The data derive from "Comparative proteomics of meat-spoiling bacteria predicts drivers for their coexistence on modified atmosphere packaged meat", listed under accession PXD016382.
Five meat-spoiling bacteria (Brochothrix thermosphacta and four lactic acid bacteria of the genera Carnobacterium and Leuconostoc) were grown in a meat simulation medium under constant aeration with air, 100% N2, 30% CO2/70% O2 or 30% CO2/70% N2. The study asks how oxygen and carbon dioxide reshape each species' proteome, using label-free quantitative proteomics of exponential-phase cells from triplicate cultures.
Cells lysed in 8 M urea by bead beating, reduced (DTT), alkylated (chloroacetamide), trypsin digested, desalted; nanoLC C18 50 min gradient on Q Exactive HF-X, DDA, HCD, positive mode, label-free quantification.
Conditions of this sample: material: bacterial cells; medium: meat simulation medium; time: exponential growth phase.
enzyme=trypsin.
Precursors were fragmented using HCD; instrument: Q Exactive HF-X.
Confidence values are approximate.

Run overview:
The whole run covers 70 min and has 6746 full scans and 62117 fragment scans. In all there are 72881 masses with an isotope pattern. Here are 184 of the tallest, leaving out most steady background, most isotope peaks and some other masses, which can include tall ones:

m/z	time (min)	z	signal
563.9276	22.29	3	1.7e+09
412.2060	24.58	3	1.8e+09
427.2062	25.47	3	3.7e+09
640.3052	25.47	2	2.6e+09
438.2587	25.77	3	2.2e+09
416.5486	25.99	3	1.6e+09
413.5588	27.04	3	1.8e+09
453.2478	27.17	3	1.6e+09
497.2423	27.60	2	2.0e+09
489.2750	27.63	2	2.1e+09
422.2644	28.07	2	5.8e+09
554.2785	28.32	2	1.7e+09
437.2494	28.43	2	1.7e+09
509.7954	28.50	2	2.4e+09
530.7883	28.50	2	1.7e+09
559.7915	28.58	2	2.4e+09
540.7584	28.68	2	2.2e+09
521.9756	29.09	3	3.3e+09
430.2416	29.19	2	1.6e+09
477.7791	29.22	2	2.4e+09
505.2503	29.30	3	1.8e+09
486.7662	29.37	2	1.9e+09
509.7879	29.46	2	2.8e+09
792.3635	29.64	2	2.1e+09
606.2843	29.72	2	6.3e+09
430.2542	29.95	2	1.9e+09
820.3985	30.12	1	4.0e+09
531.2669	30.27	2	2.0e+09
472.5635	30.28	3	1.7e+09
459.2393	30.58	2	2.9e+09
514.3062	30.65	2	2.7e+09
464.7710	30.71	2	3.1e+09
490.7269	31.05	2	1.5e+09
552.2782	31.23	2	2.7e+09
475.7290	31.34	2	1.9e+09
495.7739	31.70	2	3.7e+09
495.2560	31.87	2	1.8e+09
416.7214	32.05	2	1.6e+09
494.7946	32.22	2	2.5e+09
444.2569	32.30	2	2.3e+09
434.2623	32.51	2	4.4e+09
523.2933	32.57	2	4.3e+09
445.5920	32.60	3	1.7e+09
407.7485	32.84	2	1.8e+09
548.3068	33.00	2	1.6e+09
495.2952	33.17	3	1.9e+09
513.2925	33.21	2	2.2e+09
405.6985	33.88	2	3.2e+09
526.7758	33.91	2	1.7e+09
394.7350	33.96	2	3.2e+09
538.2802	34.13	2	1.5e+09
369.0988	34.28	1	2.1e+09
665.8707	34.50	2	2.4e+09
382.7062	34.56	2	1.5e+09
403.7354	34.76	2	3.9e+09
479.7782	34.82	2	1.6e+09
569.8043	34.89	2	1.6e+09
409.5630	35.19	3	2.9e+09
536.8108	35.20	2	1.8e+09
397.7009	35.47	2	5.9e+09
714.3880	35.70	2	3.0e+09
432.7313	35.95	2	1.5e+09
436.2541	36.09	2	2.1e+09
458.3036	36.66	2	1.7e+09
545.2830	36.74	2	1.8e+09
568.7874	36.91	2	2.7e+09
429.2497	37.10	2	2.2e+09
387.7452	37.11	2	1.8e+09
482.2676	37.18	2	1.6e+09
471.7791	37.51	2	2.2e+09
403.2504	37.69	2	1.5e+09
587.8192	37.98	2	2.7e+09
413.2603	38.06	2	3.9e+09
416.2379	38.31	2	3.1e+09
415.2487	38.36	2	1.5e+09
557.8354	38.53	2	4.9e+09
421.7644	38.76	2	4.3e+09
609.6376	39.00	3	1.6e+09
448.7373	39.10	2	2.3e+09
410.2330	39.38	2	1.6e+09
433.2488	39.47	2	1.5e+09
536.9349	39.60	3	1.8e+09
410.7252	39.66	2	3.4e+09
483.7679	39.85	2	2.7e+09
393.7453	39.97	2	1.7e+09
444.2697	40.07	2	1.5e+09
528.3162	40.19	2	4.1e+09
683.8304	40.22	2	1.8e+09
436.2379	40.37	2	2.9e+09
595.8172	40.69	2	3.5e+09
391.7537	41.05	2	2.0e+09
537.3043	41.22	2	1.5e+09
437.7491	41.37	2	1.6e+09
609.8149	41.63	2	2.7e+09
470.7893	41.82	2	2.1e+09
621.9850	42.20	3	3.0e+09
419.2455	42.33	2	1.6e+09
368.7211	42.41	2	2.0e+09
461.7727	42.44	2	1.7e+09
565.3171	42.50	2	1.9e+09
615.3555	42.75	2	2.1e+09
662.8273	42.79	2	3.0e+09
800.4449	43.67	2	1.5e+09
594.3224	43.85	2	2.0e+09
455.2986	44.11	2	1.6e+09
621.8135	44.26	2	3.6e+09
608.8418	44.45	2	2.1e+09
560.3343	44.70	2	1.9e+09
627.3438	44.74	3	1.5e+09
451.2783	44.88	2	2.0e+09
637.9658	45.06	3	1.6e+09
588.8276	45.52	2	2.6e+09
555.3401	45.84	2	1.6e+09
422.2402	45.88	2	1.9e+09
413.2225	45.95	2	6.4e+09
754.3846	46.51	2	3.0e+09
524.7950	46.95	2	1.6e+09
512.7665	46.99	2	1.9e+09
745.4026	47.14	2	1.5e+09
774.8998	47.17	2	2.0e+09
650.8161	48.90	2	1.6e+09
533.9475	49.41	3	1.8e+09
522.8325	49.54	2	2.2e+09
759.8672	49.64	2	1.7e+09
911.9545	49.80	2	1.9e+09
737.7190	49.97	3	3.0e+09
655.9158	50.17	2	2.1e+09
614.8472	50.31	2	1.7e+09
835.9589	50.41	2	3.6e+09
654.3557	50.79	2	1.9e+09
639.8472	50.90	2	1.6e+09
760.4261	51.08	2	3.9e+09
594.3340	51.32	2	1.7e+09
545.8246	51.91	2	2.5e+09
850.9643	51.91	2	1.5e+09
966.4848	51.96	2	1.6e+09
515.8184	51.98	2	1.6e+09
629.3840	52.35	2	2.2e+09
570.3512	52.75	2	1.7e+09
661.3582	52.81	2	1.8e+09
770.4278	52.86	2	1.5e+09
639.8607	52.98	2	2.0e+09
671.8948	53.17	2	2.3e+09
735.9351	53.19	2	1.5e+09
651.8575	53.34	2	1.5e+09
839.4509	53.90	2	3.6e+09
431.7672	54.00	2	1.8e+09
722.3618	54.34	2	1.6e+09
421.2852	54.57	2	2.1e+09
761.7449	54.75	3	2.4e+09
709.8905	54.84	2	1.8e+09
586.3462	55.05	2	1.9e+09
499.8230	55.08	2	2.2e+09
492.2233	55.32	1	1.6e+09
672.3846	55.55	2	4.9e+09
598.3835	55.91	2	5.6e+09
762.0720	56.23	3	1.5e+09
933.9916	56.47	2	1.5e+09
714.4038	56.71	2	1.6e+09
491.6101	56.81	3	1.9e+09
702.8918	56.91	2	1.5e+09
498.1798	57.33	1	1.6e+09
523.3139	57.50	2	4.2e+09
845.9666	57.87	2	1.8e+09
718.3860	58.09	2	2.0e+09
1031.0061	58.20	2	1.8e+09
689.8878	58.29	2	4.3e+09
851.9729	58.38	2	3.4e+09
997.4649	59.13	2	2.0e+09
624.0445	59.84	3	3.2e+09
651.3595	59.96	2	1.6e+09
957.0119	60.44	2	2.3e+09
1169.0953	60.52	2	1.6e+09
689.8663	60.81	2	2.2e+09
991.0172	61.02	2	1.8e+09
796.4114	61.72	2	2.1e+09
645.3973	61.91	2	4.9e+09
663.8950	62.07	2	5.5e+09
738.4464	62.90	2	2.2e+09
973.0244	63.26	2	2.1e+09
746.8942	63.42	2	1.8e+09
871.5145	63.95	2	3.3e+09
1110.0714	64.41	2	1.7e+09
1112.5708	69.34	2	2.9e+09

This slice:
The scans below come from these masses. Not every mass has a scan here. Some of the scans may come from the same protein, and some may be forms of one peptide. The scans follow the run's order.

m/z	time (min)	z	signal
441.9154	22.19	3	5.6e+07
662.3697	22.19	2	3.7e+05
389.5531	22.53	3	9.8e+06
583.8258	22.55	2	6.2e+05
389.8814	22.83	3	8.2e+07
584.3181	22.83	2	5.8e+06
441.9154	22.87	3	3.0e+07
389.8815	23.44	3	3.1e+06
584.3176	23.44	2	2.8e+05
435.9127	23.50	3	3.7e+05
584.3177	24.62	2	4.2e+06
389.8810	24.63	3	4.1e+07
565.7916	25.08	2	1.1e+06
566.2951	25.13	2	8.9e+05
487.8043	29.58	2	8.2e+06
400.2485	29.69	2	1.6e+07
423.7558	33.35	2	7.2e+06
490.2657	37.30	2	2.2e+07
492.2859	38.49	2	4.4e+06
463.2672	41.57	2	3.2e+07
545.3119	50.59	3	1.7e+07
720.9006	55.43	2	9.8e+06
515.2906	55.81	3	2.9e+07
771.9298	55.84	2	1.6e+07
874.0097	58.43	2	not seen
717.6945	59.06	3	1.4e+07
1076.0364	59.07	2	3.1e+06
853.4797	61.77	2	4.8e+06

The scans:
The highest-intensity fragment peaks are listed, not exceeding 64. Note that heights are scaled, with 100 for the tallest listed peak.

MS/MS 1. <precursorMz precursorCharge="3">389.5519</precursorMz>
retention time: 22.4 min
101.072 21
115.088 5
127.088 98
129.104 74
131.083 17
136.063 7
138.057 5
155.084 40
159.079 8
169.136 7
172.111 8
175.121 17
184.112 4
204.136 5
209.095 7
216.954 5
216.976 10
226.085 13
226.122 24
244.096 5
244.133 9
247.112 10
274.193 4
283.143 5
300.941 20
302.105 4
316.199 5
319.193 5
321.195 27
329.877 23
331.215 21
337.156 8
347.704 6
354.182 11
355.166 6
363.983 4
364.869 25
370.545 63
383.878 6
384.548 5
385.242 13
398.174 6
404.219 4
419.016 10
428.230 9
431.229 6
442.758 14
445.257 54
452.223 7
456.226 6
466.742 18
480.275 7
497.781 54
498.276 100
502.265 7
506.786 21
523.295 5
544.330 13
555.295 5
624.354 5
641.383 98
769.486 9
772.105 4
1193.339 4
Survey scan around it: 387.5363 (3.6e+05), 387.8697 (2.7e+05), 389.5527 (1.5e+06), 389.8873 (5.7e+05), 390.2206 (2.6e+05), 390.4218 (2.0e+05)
Putative peptide: GPQDKPVNGVR (very strong)
Protein: Peptidyl-prolyl cis-trans isomerase (CKN69_05290, A0A2R8A264)
Peak labels:
Q immonium 101.072
a2 127.088
b2 155.084
y1 175.121
internal-PQ 226.122
internal-QD 244.096
internal-DK 244.133
y2 274.193
b3 283.143
y6++ 321.195
y3 331.215
y10+++ 370.545
parent-NH3+++ 383.878
y7++ 385.242
b4 398.174
y4-NH3 428.230
y8++ 442.758
y4 445.257
y9-H2O++ 497.781
y9-NH3++ 498.276
y9++ 506.786
y5 544.330
y6-NH3 624.354
y6 641.383
y7 769.486

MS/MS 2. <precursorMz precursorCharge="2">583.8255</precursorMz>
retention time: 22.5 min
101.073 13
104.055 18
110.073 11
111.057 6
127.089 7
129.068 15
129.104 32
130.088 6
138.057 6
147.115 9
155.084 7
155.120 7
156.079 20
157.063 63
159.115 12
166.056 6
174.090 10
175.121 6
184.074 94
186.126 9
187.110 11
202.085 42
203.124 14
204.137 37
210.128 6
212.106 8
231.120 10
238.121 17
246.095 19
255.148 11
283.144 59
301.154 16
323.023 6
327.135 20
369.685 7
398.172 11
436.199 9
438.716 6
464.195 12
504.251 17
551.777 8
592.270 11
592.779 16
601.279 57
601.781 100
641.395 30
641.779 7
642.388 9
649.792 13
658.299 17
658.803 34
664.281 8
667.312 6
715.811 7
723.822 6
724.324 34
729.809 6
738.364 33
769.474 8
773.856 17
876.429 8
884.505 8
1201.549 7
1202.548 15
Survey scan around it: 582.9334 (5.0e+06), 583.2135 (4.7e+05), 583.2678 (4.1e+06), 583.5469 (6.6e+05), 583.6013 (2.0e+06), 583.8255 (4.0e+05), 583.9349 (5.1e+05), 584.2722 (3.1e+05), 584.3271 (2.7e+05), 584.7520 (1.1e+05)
Same neutral mass as scan 1, at another charge and at about the same time. Shared peaks include that scan's b2, b3, b4, y1 and y7.
Putative peptide: GPQDKPVNGVR (strong)
Protein: Peptidyl-prolyl cis-trans isomerase (CKN69_05290, A0A2R8A264)
Peak labels:
Q immonium 101.073
a2 127.089
b2 155.084
y1 175.121
a3 255.148
b3 283.144
b4 398.172
b9-NH3++ 438.716
y7 769.474
b9-NH3 876.429
y8 884.505

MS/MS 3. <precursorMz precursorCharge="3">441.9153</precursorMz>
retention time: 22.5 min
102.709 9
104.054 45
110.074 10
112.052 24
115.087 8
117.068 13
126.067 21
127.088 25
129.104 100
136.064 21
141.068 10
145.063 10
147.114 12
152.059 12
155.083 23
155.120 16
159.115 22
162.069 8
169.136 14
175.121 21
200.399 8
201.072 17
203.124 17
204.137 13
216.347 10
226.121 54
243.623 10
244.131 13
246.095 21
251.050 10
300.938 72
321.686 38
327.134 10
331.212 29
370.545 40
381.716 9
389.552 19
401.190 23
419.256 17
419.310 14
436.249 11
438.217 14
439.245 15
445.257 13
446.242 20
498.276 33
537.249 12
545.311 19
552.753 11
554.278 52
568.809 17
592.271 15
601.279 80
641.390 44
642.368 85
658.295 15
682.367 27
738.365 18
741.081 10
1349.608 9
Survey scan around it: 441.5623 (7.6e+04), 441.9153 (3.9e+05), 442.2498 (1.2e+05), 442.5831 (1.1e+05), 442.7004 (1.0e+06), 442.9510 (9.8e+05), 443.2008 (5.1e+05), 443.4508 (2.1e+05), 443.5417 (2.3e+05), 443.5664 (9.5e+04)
Putative peptide: RGPQDKPVN(+0.98)GVR (strong)
Protein: Peptidyl-prolyl cis-trans isomerase (CKN69_05290, A0A2R8A264)
Peak labels:
y1 175.121
y6++ 321.686
y3 331.212
b4 439.245
y4 446.242
y9-H2O++ 498.276
b5-NH3 537.249
y5 545.311
b5 554.278
y6 642.368
b6 682.367

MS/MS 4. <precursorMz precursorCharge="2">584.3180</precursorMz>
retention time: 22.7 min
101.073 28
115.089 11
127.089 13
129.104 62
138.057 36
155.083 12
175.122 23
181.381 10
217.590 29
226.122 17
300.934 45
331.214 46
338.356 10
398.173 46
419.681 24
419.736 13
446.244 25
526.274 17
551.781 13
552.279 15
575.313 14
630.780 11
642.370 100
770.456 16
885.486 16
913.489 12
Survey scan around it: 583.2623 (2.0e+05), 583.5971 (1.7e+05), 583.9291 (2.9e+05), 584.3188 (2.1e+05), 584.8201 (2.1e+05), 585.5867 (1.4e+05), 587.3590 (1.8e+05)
Against scan 2, this peptide measures about 0.98 Da heavier. The peaks in common include that scan's b2, b4 and y1. Shifted by that mass: scan 2's y7 to 770.456, y8 to 885.486.
Putative peptide: GPQDKPVN(+0.98)GVR (very strong)
Protein: Peptidyl-prolyl cis-trans isomerase (CKN69_05290, A0A2R8A264)
Peak labels:
Q immonium 101.073
a2 127.089
b2 155.083
y1 175.122
y3 331.214
b4 398.173
y4 446.244
b5 526.274
parent-H2O++ 575.313
y6 642.370
y7 770.456
y8 885.486

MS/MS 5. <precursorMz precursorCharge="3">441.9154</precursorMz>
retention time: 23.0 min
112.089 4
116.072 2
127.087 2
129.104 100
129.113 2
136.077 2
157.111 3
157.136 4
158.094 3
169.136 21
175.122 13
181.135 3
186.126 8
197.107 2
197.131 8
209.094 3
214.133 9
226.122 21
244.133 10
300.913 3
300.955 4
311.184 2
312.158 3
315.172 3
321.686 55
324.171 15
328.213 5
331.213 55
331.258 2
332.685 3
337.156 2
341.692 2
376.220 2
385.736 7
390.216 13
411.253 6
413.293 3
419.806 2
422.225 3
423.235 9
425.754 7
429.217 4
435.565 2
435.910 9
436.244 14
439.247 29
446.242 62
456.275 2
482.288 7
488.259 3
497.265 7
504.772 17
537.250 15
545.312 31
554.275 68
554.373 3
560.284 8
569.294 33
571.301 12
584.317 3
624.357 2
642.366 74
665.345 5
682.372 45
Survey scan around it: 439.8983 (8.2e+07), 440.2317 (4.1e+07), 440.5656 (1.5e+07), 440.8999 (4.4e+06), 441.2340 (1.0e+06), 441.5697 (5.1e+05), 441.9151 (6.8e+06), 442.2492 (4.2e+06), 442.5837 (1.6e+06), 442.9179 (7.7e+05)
The same precursor as scan 3 and at about the same time. Recurring here: scan 3's b5, b6, y1, y3, y4, y5, y6 and y6++.
Putative peptide: RGPQDKPVN(+0.98)GVR (very strong)
Protein: Peptidyl-prolyl cis-trans isomerase (CKN69_05290, A0A2R8A264)
Peak labels:
R-NH3 immonium 112.089
a1 129.113
y1-H2O 157.111
y1-NH3 158.094
internal-PV-CO 169.136
y1 175.122
b2-NH3 197.107
internal-PV 197.131
b2 214.133
internal-PQ 226.122
internal-DK 244.133
b3 311.184
internal-PVN(+0.98) 312.158
y6++ 321.686
y3 331.213
b6-H2O++ 332.685
b6++ 341.692
y7++ 385.736
b7++ 390.216
a4 411.253
y4-NH3 429.217
parent-H2O+++ 435.910
parent-NH3+++ 436.244
b4 439.247
y4 446.242
b9-H2O++ 488.259
b9++ 497.265
b5-NH3 537.250
y5 545.312
b5 554.275
y11++ 584.317
y6 642.366
b6-NH3 665.345
b6 682.372

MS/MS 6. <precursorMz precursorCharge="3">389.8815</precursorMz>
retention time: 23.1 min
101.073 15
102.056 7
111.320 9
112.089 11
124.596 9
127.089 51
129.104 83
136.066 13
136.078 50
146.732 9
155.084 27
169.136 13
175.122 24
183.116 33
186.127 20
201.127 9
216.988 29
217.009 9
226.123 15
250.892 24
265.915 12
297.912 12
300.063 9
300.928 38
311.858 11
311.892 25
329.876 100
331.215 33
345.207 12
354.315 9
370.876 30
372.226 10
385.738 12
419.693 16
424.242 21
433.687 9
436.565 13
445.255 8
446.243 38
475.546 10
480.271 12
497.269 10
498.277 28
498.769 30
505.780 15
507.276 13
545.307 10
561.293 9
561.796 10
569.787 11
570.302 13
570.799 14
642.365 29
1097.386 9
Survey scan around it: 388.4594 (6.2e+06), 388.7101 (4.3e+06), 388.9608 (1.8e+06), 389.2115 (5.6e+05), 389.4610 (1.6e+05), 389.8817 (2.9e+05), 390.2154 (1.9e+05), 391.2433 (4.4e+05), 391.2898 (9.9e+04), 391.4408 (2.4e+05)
Same neutral mass as scan 4, at another charge and at about the same time. Shared peaks include scan 4's b2, y1, y3, y4 and y6.
Putative peptide: GPQDKPVN(+0.98)GVR (very strong)
Protein: Peptidyl-prolyl cis-trans isomerase (CKN69_05290, A0A2R8A264)
Peak labels:
Q immonium 101.073
R-NH3 immonium 112.089
a2 127.089
b2 155.084
y1 175.122
y3 331.215
y10+++ 370.876
y7++ 385.738
y4 446.243
b10++ 497.269
y9-H2O++ 498.277
y9-NH3++ 498.769
y9++ 507.276
y5 545.307
y6 642.365

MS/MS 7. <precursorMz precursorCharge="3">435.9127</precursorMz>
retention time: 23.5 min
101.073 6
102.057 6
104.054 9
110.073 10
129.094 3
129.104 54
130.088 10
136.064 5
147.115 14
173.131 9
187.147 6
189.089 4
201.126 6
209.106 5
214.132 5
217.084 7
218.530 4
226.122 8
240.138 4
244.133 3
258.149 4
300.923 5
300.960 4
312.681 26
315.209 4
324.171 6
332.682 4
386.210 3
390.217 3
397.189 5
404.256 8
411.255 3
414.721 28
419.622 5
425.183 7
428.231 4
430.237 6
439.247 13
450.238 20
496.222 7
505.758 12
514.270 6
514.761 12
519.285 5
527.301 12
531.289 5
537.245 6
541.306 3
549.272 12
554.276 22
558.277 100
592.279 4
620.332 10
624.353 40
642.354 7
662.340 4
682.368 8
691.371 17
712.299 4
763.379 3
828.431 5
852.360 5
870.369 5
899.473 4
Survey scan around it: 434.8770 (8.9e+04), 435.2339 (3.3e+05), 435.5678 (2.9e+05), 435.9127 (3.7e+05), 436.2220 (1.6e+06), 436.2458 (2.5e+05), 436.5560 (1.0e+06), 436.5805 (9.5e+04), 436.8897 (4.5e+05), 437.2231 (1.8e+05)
Relative to scan 3, this peptide measures about 18.01 Da lighter. Recurring here: scan 3's b4, b5 and b6. Shifted by that mass, divided by the ion's charge: that scan's y4 to 428.231, y5 to 527.301, y6 to 624.353, y6++ to 312.681.
Putative peptide: RGPQDKPVN(-17.03)GVR (moderate)
Protein: Peptidyl-prolyl cis-trans isomerase (CKN69_05290, A0A2R8A264), if the peptide is right
Peak labels:
Q immonium 101.073
b2 214.132
y6++ 312.681
b6-H2O++ 332.682
b7++ 390.217
a4 411.255
y4 428.231
parent-NH3+++ 430.237
b4 439.247
internal-PVN(-17.03)GV 450.238
y5 527.301
b5-NH3 537.245
b5 554.276
y6 624.353
b6 682.368

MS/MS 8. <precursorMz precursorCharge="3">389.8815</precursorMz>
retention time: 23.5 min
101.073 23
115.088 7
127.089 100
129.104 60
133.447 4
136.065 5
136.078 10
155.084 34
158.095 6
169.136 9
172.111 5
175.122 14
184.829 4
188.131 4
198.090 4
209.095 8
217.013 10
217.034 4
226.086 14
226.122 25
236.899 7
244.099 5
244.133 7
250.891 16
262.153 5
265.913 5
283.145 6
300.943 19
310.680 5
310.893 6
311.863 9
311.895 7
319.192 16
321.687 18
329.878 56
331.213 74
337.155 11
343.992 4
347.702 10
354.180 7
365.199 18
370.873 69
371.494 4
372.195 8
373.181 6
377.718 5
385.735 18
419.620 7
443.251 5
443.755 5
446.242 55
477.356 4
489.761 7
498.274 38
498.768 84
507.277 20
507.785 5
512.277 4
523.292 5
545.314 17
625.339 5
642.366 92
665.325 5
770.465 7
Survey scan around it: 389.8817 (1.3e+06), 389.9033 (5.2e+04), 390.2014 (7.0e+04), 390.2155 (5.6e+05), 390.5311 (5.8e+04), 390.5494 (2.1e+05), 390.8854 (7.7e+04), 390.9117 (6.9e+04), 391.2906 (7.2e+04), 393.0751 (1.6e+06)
The same precursor as scan 6 and at about the same time. Recurring here: that scan's y1, y3, y4, y5, y6, y7++, y9++ and y10+++.
Putative peptide: GPQDKPVN(+0.98)GVR (very strong)
Protein: Peptidyl-prolyl cis-trans isomerase (CKN69_05290, A0A2R8A264)
Peak labels:
Q immonium 101.073
a2 127.089
b2 155.084
y1-NH3 158.095
y1 175.122
internal-PQ 226.122
internal-DK 244.133
b3 283.145
y6++ 321.687
y3 331.213
y10+++ 370.873
internal-QDK 372.195
y7++ 385.735
y8++ 443.251
y8++ isotope 443.755
y4 446.242
y9-H2O++ 498.274
y9-NH3++ 498.768
y9++ 507.277
y5 545.314
y6-NH3 625.339
y6 642.366
y7 770.465

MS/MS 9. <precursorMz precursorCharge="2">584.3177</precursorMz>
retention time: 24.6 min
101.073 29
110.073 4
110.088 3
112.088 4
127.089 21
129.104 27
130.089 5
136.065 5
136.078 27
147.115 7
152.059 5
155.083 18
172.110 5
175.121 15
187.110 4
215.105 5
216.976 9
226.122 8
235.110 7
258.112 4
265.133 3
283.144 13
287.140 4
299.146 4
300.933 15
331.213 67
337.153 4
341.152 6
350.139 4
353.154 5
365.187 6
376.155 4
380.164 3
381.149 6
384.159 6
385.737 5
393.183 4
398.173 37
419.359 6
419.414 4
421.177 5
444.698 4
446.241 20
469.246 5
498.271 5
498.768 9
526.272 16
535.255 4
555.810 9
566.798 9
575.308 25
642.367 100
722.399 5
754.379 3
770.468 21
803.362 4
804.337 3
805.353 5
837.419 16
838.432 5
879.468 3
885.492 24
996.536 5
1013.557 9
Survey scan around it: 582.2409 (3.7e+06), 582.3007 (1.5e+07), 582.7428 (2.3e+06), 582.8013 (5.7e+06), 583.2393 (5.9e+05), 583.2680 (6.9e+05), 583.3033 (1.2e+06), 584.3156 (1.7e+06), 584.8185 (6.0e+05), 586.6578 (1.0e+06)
Same precursor as scan 4, but 2 min later. The peaks in common include that scan's b4, b5, y1, y3, y4, y6, y7 and y8.
Putative peptide: GPQDKPVN(+0.98)GVR (very strong)
Protein: Peptidyl-prolyl cis-trans isomerase (CKN69_05290, A0A2R8A264)
Peak labels:
Q immonium 101.073
R-NH3 immonium 112.088
a2 127.089
b2 155.083
y1 175.121
internal-VN(+0.98)-CO 187.110
internal-VN(+0.98) 215.105
internal-PQ 226.122
b3-H2O 265.133
b3 283.144
y3 331.213
internal-PQD 341.152
b4-H2O 380.164
b4-NH3 381.149
y7++ 385.737
b4 398.173
y4 446.241
internal-PQDK 469.246
y9-H2O++ 498.271
y9-NH3++ 498.768
b5 526.272
y10++ 555.810
parent-H2O++ 575.308
y6 642.367
b7 722.399
y7 770.468
b8 837.419
y8 885.492
y9-NH3 996.536
y9 1013.557

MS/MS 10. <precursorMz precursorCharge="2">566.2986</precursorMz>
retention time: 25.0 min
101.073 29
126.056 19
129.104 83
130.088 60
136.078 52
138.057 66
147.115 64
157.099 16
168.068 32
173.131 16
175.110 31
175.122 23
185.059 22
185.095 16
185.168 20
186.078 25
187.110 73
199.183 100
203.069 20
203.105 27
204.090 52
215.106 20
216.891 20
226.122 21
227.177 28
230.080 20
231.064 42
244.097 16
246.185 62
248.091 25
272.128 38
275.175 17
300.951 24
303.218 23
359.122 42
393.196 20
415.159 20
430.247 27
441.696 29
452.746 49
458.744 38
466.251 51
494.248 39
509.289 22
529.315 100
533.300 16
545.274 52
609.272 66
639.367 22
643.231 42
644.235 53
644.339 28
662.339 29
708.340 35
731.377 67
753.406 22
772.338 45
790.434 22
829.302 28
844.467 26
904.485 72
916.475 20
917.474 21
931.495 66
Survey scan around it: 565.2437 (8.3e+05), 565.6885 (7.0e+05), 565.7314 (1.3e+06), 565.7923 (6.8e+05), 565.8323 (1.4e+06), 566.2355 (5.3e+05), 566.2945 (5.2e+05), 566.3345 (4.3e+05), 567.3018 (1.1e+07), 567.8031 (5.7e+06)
Putative peptide: DVYNHQVGAK via the M+1 peak (moderate)
Protein: Peptide ABC transporter substrate-binding protein (MX635_02565, A0AAW8R749), if the peptide is right
Peak labels:
Q immonium 101.073
y1-H2O 129.104
y1-NH3 130.088
Y immonium 136.078
y1 147.115
a2 187.110
b2 215.106
y3 275.175
y8++ 458.744
y6 639.367
y7 753.406
y8 916.475
y8 isotope 917.474

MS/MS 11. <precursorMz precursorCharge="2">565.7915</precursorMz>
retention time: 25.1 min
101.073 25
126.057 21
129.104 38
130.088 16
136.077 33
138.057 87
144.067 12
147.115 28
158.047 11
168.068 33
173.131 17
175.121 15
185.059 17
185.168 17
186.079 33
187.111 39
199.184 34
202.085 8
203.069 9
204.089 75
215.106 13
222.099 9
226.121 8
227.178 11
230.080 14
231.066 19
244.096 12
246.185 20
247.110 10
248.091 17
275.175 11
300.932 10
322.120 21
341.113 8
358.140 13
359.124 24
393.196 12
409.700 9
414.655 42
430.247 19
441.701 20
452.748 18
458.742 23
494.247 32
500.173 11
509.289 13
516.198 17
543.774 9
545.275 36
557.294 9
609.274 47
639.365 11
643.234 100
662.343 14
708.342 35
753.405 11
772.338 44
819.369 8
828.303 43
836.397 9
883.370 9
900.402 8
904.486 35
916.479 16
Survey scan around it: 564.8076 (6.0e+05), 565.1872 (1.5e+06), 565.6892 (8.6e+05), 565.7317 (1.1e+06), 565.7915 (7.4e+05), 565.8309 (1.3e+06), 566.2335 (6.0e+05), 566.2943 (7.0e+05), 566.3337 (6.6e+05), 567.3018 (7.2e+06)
Putative peptide: DVYNHQVGAK (strong)
Protein: Peptide ABC transporter substrate-binding protein (MX635_02565, A0AAW8R749)
Peak labels:
Q immonium 101.073
y1-H2O 129.104
y1-NH3 130.088
Y immonium 136.077
y1 147.115
a2 187.111
b2 215.106
y3 275.175
y8++ 458.742
y6 639.365
y7 753.405
y8 916.479

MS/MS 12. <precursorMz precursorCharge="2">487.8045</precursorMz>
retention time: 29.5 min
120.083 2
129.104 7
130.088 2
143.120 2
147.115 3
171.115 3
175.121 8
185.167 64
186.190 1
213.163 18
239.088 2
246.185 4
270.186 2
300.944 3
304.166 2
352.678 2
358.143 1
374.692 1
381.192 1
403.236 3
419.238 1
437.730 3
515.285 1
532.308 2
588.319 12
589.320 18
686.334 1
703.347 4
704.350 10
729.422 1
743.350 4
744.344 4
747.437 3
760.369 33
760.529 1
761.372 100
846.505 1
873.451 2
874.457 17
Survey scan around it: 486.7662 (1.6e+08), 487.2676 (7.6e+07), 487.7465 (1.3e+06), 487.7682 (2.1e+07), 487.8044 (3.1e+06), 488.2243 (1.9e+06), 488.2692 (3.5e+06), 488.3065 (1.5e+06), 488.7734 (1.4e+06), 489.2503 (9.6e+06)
Putative peptide: KVATTIDVK (strong)
Protein: a variant or close relative of DNA polymerase III subunit delta (CKN69_11130, A0A7Z8CYI0)
Peak labels:
y1-H2O 129.104
y1-NH3 130.088
y1 147.115
y2 246.185
b7 729.422
y7 747.437
y8 846.505

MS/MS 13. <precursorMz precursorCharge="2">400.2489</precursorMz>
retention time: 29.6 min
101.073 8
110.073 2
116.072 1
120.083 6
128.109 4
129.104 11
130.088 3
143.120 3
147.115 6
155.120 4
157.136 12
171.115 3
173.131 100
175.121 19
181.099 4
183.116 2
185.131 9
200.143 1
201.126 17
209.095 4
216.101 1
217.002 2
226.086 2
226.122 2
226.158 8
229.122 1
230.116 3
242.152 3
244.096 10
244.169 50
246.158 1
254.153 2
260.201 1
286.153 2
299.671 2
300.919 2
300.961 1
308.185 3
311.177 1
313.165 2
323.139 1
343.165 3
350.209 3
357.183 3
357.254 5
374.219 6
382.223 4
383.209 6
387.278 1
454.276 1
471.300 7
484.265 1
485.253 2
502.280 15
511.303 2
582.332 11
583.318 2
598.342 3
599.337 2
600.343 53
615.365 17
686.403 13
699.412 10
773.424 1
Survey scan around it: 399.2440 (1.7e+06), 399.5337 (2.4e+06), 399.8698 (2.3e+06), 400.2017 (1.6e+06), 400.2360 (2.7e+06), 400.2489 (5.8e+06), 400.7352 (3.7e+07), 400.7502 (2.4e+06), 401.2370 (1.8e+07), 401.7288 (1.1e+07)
Putative peptide: LAIQQAR (very strong)
Protein: DNA polymerase III subunit delta (CKN69_11130, A0A7Z8CYI0)
Peak labels:
Q immonium 101.073
a2 157.136
y1 175.121
b2 185.131
y2 246.158
y5-NH3++ 299.671
y5++ 308.185
y3 374.219
y4-H2O 484.265
y4-NH3 485.253
y4 502.280
y5-NH3 598.342
y5 615.365
y6 686.403
Probably mixed in: TVENLPK, charge 2, m/z 400.74; its peaks: y1 147.115, b2 201.126, y2 244.169, y3 357.254, y4 471.300, y5 600.343, y6 699.412

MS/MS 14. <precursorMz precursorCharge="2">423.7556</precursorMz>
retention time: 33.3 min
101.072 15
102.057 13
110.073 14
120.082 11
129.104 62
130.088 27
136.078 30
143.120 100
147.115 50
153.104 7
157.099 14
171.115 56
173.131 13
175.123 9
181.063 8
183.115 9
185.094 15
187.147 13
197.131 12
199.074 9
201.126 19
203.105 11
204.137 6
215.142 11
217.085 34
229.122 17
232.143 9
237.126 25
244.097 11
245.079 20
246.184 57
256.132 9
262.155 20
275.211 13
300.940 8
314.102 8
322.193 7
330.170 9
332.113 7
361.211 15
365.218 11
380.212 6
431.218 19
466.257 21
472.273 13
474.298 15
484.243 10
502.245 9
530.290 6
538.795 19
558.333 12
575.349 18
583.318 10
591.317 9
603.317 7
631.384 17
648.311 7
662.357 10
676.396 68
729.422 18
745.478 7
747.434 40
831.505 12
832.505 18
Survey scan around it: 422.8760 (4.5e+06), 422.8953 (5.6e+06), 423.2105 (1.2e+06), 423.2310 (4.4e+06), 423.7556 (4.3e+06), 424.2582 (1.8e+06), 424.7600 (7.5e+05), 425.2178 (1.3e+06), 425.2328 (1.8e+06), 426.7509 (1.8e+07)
Against scan 12, the neutral mass is about 128.10 Da lighter. Shared peaks include scan 12's y1, y2 and y7.
Putative peptide: VATTIDVK (very strong)
Protein: a variant or close relative of DNA polymerase III subunit delta (CKN69_11130, A0A7Z8CYI0)
Peak labels:
y1-H2O 129.104
y1-NH3 130.088
a2 143.120
y1 147.115
b2-H2O 153.104
b2 171.115
internal-TT-H2O 185.094
internal-TI-CO 187.147
internal-TI-H2O 197.131
internal-ID-CO 201.126
internal-TT 203.105
internal-TI 215.142
internal-ID 229.122
y2 246.184
internal-TID 330.170
y3 361.211
y7-H2O++ 365.218
internal-TTID 431.218
y4 474.298
y5 575.349
b6-H2O 583.318
y6 676.396
y7-H2O 729.422
y7 747.434

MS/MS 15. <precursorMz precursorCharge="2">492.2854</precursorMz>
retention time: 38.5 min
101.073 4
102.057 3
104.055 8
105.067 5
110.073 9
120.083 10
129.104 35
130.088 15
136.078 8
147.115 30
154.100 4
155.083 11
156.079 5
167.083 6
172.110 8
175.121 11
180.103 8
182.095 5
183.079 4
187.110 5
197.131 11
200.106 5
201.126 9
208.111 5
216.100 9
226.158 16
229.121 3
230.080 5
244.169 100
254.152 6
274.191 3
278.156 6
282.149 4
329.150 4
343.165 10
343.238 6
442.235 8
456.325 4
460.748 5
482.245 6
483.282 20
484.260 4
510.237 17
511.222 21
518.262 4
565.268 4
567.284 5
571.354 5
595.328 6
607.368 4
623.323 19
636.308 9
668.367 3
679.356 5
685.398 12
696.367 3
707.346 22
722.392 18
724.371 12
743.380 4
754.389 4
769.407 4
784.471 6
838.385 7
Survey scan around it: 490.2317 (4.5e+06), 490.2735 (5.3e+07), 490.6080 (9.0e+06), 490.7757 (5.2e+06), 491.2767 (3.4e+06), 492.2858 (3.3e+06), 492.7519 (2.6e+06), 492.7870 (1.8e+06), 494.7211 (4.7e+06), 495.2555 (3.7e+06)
Putative peptide: QAVNDLVPK (very strong)
Protein: DNA polymerase III subunit delta (CKN69_11130, A0A7Z8CYI0)
Peak labels:
a1 101.073
y1-H2O 129.104
y1-NH3 130.088
y1 147.115
a2 172.110
b2-H2O 182.095
b2-NH3 183.079
internal-VP 197.131
b2 200.106
internal-DL-CO 201.126
y2-H2O 226.158
internal-DL 229.121
internal-ND 230.080
y2 244.169
b3-NH3 282.149
internal-VND 329.150
internal-NDL 343.165
y3 343.238
internal-VNDL 442.235
y4 456.325
parent-H2O++ 483.282
b5-H2O 510.237
b5-NH3 511.222
y5 571.354
b6-H2O 623.323
y6-NH3 668.367
y6 685.398
b7-H2O 722.392
y7 784.471

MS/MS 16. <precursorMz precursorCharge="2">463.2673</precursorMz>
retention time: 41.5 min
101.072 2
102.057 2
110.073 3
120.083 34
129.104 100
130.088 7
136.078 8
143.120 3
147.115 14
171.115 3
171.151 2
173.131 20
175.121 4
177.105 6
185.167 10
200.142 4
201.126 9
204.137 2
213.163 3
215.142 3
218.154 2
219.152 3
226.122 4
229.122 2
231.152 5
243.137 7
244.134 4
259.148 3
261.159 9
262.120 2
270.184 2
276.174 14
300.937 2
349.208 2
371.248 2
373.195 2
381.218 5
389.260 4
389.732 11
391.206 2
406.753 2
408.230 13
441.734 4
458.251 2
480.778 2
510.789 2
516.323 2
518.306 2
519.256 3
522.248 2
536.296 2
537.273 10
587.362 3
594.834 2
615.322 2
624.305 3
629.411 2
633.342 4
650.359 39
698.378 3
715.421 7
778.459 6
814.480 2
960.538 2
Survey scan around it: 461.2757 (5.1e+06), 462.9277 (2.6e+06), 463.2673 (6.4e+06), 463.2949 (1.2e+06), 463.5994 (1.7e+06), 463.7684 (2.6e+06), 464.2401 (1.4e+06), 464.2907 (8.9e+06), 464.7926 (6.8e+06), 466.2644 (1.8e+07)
Putative peptide: FKLEFNK (very strong)
Protein: Uncharacterized protein (MX635_04245, A0AAW8RBD8)
Peak labels:
E immonium 102.057
F immonium 120.083
y1-H2O 129.104
y1-NH3 130.088
y1 147.115
internal-LE-CO 215.142
internal-LE 243.137
y2-NH3 244.134
b2-NH3 259.148
y2 261.159
internal-FN 262.120
b2 276.174
b3-H2O 371.248
y6-NH3++ 381.218
b3 389.260
y6++ 389.732
y3-NH3 391.206
y3 408.230
b4 518.306
y4 537.273
y5 650.359
y6 778.459

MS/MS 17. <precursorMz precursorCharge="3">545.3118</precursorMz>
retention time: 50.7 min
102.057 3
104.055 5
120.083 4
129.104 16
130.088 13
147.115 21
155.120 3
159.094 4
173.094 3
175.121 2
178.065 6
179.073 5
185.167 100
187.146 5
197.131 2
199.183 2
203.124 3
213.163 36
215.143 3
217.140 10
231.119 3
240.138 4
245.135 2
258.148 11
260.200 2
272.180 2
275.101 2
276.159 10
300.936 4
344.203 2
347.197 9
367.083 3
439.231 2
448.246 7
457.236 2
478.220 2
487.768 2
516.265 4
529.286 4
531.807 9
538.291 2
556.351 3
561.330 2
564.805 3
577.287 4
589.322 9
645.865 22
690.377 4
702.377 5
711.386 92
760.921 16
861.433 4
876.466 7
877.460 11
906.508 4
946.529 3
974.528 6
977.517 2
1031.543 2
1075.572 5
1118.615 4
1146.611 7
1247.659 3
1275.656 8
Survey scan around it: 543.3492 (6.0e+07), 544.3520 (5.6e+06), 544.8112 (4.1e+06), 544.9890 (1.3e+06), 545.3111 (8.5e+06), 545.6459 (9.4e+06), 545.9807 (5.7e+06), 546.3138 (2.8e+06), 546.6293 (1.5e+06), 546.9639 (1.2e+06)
Putative peptide: LVMIDRPTFLTAEK (very strong)
Protein: DNA polymerase III subunit delta (CKN69_11130, A0A7Z8CYI0)
Peak labels:
E immonium 102.057
M immonium 104.055
F immonium 120.083
y1-H2O 129.104
y1-NH3 130.088
y1 147.115
internal-TA 173.094
a2 185.167
internal-LT-CO 187.146
internal-LT-H2O 197.131
internal-VM-CO 203.124
b2 213.163
internal-LT 215.143
internal-MI-CO 217.140
internal-VM 231.119
internal-MI 245.135
y2-H2O 258.148
y2 276.159
b3 344.203
y3 347.197
y4 448.246
internal-MIDR 516.265
y9++ 531.807
y5 561.330
y10++ 589.322
y11++ 645.865
y12-H2O++ 702.377
y12++ 711.386
y13++ 760.921
y8 906.508

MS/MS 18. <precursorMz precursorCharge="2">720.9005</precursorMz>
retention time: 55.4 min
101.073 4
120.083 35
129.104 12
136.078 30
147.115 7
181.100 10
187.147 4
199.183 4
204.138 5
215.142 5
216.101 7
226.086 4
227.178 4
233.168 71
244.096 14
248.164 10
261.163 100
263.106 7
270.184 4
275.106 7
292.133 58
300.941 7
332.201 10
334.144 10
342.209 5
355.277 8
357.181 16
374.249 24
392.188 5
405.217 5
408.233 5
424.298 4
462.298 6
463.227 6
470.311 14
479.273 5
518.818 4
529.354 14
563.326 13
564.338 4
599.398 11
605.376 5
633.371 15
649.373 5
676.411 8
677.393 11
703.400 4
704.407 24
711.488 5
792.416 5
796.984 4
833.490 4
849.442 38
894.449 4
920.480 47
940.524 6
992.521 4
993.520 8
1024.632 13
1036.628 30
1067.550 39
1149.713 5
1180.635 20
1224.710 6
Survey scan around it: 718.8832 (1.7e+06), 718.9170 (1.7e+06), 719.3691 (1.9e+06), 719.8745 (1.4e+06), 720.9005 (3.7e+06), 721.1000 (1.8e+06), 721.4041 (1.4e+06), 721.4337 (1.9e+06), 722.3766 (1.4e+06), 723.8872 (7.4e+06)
Putative peptide: LFLFAGDSQTITK (very strong)
Protein: DNA polymerase III subunit delta (CKN69_11130, A0A7Z8CYI0)
Peak labels:
Q immonium 101.073
F immonium 120.083
y1-H2O 129.104
y1 147.115
internal-TI-CO 187.147
internal-TI 215.142
internal-SQ 216.101
a2 233.168
internal-AGD 244.096
y2 248.164
b2 261.163
internal-LFA 332.201
b3 374.249
internal-FLF 408.233
y4 462.298
internal-FLFA 479.273
b6 649.373
y6 677.393
y7 792.416
y8 849.442
y9 920.480
y10 1067.550
y11 1180.635

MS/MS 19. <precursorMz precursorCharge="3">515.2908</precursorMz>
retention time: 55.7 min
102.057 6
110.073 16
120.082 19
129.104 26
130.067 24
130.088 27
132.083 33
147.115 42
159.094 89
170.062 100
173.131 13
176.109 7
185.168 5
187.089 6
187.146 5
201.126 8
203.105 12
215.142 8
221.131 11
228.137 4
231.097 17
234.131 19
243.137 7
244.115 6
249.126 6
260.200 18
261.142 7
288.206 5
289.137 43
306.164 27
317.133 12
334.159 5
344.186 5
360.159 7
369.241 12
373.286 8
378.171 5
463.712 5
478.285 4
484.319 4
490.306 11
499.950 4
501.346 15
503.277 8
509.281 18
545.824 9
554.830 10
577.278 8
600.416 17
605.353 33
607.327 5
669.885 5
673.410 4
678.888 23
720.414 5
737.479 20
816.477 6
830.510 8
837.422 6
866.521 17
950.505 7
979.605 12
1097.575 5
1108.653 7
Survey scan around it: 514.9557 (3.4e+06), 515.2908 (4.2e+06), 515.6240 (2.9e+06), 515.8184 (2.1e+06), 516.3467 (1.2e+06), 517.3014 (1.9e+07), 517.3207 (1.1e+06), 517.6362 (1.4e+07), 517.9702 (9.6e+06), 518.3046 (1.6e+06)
Putative peptide: WFTELEHVQLLK via the M+1 peak (very strong)
Protein: Uncharacterized protein (MX635_04245, A0AAW8RBD8)
Peak labels:
E immonium 102.057
H immonium 110.073
F immonium 120.082
y1-H2O 129.104
y1-NH3 130.088
y1 147.115
W immonium 159.094
y3++ 187.146
internal-EL-CO 215.142
internal-FT-CO 221.131
internal-VQ 228.137
internal-EL 243.137
internal-FT 249.126
y2 260.200
a2 306.164
b2 334.159
internal-TEL 344.186
internal-FTE-H2O 360.159
y6++ 369.241
y3 373.286
internal-FTE 378.171
internal-HVQL 478.285
y4-NH3 484.319
y8++ 490.306
y4 501.346
parent-NH3+++ 509.281
y9-H2O++ 545.824
y9++ 554.830
b9-NH3++ 577.278
y5 600.416
y10++ 605.353
y11-H2O++ 669.885
y11++ 678.888
y6 737.479
y7 866.521
y8 979.605
y9 1108.653

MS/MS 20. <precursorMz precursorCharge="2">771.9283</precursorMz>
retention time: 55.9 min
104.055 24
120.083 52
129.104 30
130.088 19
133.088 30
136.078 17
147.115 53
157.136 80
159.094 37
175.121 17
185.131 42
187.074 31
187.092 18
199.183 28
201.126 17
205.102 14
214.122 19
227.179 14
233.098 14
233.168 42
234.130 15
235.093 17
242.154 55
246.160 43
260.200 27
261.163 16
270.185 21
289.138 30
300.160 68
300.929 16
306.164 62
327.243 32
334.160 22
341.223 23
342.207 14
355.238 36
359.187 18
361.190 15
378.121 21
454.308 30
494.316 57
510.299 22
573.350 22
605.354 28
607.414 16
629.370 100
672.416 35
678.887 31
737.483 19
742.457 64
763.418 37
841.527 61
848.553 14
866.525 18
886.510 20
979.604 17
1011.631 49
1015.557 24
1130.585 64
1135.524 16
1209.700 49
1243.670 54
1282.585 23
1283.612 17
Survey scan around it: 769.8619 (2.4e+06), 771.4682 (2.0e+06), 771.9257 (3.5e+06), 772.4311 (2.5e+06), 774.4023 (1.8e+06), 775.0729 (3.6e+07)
Putative peptide: WFTELEHVQLLK (very strong)
Protein: Uncharacterized protein (MX635_04245, A0AAW8RBD8)
Peak labels:
F immonium 120.083
y1-H2O 129.104
y1-NH3 130.088
y1 147.115
W immonium 159.094
y2 260.200
a2 306.164
b2 334.160
internal-VQL 341.223
internal-QLL 355.238
internal-VQLL 454.308
y10++ 605.354
y11++ 678.887
y6 737.483
parent-NH3++ 763.418
y7 866.525
y8 979.604
y10 1209.700
Probably mixed in: DAILDEDVVVIDAR, charge 2, m/z 771.91; its peaks: y1 175.121, b2 187.074, y2 246.160, b3 300.160, y3 361.190, y6 672.416, y8 886.510, y9 1015.557, y10 1130.585, y11 1243.670

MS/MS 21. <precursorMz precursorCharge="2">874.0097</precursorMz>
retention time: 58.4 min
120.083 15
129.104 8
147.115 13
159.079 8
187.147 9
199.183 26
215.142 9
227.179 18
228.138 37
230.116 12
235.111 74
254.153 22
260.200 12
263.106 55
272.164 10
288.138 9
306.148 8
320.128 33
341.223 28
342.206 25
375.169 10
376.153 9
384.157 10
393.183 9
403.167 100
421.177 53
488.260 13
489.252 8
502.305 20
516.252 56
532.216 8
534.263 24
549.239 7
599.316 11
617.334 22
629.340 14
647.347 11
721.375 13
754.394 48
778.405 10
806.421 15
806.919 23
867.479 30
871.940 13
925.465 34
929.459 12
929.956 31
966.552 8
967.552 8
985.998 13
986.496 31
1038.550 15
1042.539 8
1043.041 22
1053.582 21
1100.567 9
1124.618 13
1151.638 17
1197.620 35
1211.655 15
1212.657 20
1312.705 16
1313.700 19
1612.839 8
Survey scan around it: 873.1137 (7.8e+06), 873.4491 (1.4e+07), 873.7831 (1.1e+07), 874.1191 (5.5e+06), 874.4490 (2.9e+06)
Putative peptide: no peptide assigned

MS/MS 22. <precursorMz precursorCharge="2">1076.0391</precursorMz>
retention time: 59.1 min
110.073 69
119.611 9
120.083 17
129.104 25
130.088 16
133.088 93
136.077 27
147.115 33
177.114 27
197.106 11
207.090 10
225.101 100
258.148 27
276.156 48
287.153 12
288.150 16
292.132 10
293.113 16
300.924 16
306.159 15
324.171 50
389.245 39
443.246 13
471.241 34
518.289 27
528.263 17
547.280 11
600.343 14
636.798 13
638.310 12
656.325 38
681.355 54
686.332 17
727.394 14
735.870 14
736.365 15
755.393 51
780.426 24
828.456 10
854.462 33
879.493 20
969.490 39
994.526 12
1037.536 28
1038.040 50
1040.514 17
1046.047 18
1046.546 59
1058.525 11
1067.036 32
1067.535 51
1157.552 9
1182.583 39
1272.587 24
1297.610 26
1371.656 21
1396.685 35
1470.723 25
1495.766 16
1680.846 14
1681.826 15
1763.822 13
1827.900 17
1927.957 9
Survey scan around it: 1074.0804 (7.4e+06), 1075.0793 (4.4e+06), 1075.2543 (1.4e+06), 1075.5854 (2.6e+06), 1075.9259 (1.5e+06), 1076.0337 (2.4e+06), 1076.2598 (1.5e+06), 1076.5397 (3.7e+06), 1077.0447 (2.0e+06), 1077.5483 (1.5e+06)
Putative peptide: HSVFGQVVDGMDVVYEIEK (very strong)
Protein: Peptidyl-prolyl cis-trans isomerase (CKN69_05290, A0A2R8A264)
Peak labels:
H immonium 110.073
F immonium 120.083
y1-H2O 129.104
y1-NH3 130.088
Y immonium 136.077
y1 147.115
a2 197.106
b2-H2O 207.090
b2 225.101
y2-H2O 258.148
y2 276.156
b3-H2O 306.159
b3 324.171
y3 389.245
a4 443.246
b4 471.241
y4 518.289
b5 528.263
b12++ 636.798
b6-H2O 638.310
b6 656.325
y5 681.355
b13++ 686.332
a7 727.394
b14++ 735.870
b14++ isotope 736.365
b7 755.393
y6 780.426
b8 854.462
y7 879.493
b9 969.490
y8 994.526
parent-H2O++ 1067.036
parent-NH3++ 1067.535
b11 1157.552
y10 1182.583
b12 1272.587
y11 1297.610
b13 1371.656
y12 1396.685
b14 1470.723
y13 1495.766
y15 1680.846
y16 1827.900

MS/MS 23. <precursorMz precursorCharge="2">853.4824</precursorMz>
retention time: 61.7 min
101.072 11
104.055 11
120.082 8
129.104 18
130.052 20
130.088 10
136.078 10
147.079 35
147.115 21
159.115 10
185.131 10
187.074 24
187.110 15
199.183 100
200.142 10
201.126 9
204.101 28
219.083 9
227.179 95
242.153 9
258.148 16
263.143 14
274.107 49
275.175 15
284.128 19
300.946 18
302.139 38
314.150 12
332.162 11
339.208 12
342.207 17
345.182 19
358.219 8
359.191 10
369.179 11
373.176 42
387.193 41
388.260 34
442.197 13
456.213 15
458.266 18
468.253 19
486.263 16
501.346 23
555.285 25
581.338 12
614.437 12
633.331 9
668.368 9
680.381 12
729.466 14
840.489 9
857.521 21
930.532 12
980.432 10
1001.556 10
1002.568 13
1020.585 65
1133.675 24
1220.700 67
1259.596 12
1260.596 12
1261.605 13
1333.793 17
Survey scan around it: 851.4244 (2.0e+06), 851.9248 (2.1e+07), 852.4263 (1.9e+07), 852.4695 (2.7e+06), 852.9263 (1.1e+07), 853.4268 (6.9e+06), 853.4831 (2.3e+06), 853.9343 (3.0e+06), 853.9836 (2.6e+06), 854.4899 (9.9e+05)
Putative peptide: VSDALSLYQDLLLQK (very strong)
Protein: DNA polymerase III subunit delta (CKN69_11130, A0A7Z8CYI0)
Peak labels:
Q immonium 101.072
y1-H2O 129.104
y1-NH3 130.088
Y immonium 136.078
y1 147.115
a2 159.115
internal-AL 185.131
internal-DA 187.074
b2 187.110
internal-LL-CO 199.183
internal-LS 201.126
internal-LL 227.179
internal-LQ 242.153
y2-NH3 258.148
internal-SDA 274.107
y2 275.175
b3-H2O 284.128
b3 302.139
internal-DLL 342.207
a4 345.182
b4 373.176
internal-SDAL 387.193
y3 388.260
a5 458.266
b5-H2O 468.253
b5 486.263
y4 501.346
b6-H2O 555.285
y5 614.437
b7-H2O 668.368
y6 729.466
y7-NH3 840.489
y7 857.521
y8-H2O 1002.568
y8 1020.585
y9 1133.675
y10 1220.700
y11 1333.793

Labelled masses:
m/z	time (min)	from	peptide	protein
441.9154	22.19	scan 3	RGPQDKPVN(+0.98)GVR	Peptidyl-prolyl cis-trans isomerase (A0A2R8A264)
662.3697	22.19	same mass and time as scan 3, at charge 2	RGPQDKPVN(+0.98)GVR	Peptidyl-prolyl cis-trans isomerase (A0A2R8A264)
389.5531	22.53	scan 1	GPQDKPVNGVR	Peptidyl-prolyl cis-trans isomerase (A0A2R8A264)
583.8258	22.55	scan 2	GPQDKPVNGVR	Peptidyl-prolyl cis-trans isomerase (A0A2R8A264)
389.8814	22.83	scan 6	GPQDKPVN(+0.98)GVR	Peptidyl-prolyl cis-trans isomerase (A0A2R8A264)
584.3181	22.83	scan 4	GPQDKPVN(+0.98)GVR	Peptidyl-prolyl cis-trans isomerase (A0A2R8A264)
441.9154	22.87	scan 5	RGPQDKPVN(+0.98)GVR	Peptidyl-prolyl cis-trans isomerase (A0A2R8A264)
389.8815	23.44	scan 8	GPQDKPVN(+0.98)GVR	Peptidyl-prolyl cis-trans isomerase (A0A2R8A264)
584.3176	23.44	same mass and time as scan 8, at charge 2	GPQDKPVN(+0.98)GVR	Peptidyl-prolyl cis-trans isomerase (A0A2R8A264)
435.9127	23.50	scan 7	RGPQDKPVN(-17.03)GVR (uncertain)	Peptidyl-prolyl cis-trans isomerase (A0A2R8A264), if the peptide is right
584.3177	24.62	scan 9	GPQDKPVN(+0.98)GVR	Peptidyl-prolyl cis-trans isomerase (A0A2R8A264)
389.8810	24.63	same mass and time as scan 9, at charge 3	GPQDKPVN(+0.98)GVR	Peptidyl-prolyl cis-trans isomerase (A0A2R8A264)
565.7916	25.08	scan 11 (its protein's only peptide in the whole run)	DVYNHQVGAK	Peptide ABC transporter substrate-binding protein (A0AAW8R749) (rests on one peptide)
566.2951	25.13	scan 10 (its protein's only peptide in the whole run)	DVYNHQVGAK via the M+1 peak (uncertain)	Peptide ABC transporter substrate-binding protein (A0AAW8R749), if the peptide is right (rests on one peptide)
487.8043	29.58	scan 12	KVATTIDVK	a variant or close relative of DNA polymerase III subunit delta (A0A7Z8CYI0)
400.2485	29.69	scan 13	LAIQQAR	DNA polymerase III subunit delta (A0A7Z8CYI0)
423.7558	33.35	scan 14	VATTIDVK	a variant or close relative of DNA polymerase III subunit delta (A0A7Z8CYI0)
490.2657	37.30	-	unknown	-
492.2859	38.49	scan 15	QAVNDLVPK	DNA polymerase III subunit delta (A0A7Z8CYI0)
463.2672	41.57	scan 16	FKLEFNK	Uncharacterized protein (A0AAW8RBD8)
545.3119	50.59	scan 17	LVMIDRPTFLTAEK	DNA polymerase III subunit delta (A0A7Z8CYI0)
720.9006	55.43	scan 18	LFLFAGDSQTITK	DNA polymerase III subunit delta (A0A7Z8CYI0)
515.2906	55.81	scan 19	WFTELEHVQLLK via the M+1 peak	Uncharacterized protein (A0AAW8RBD8)
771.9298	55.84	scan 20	WFTELEHVQLLK	Uncharacterized protein (A0AAW8RBD8)
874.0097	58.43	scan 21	unknown	-
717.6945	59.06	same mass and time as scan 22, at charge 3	HSVFGQVVDGMDVVYEIEK	Peptidyl-prolyl cis-trans isomerase (A0A2R8A264)
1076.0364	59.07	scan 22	HSVFGQVVDGMDVVYEIEK	Peptidyl-prolyl cis-trans isomerase (A0A2R8A264)
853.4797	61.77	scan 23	VSDALSLYQDLLLQK	DNA polymerase III subunit delta (A0A7Z8CYI0)

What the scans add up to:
- Scans 1, 2, 3, 4, 5, 6, 8, 9 and 22: 3 peptides of Peptidyl-prolyl cis-trans isomerase (CKN69_05290, A0A2R8A264). These scans cover residues 157-175 and 178-189 of its 196 residues. Scan 7 may belong here too.
- Scans 12, 13, 14, 15, 17, 18 and 23: 7 peptides of DNA polymerase III subunit delta (CKN69_11130, A0A7Z8CYI0) or of its close relatives.
- Scans 16, 19 and 20: 2 peptides of Uncharacterized protein (MX635_04245, A0AAW8RBD8). These scans cover residues 26-32 and 97-108 of its 114 residues.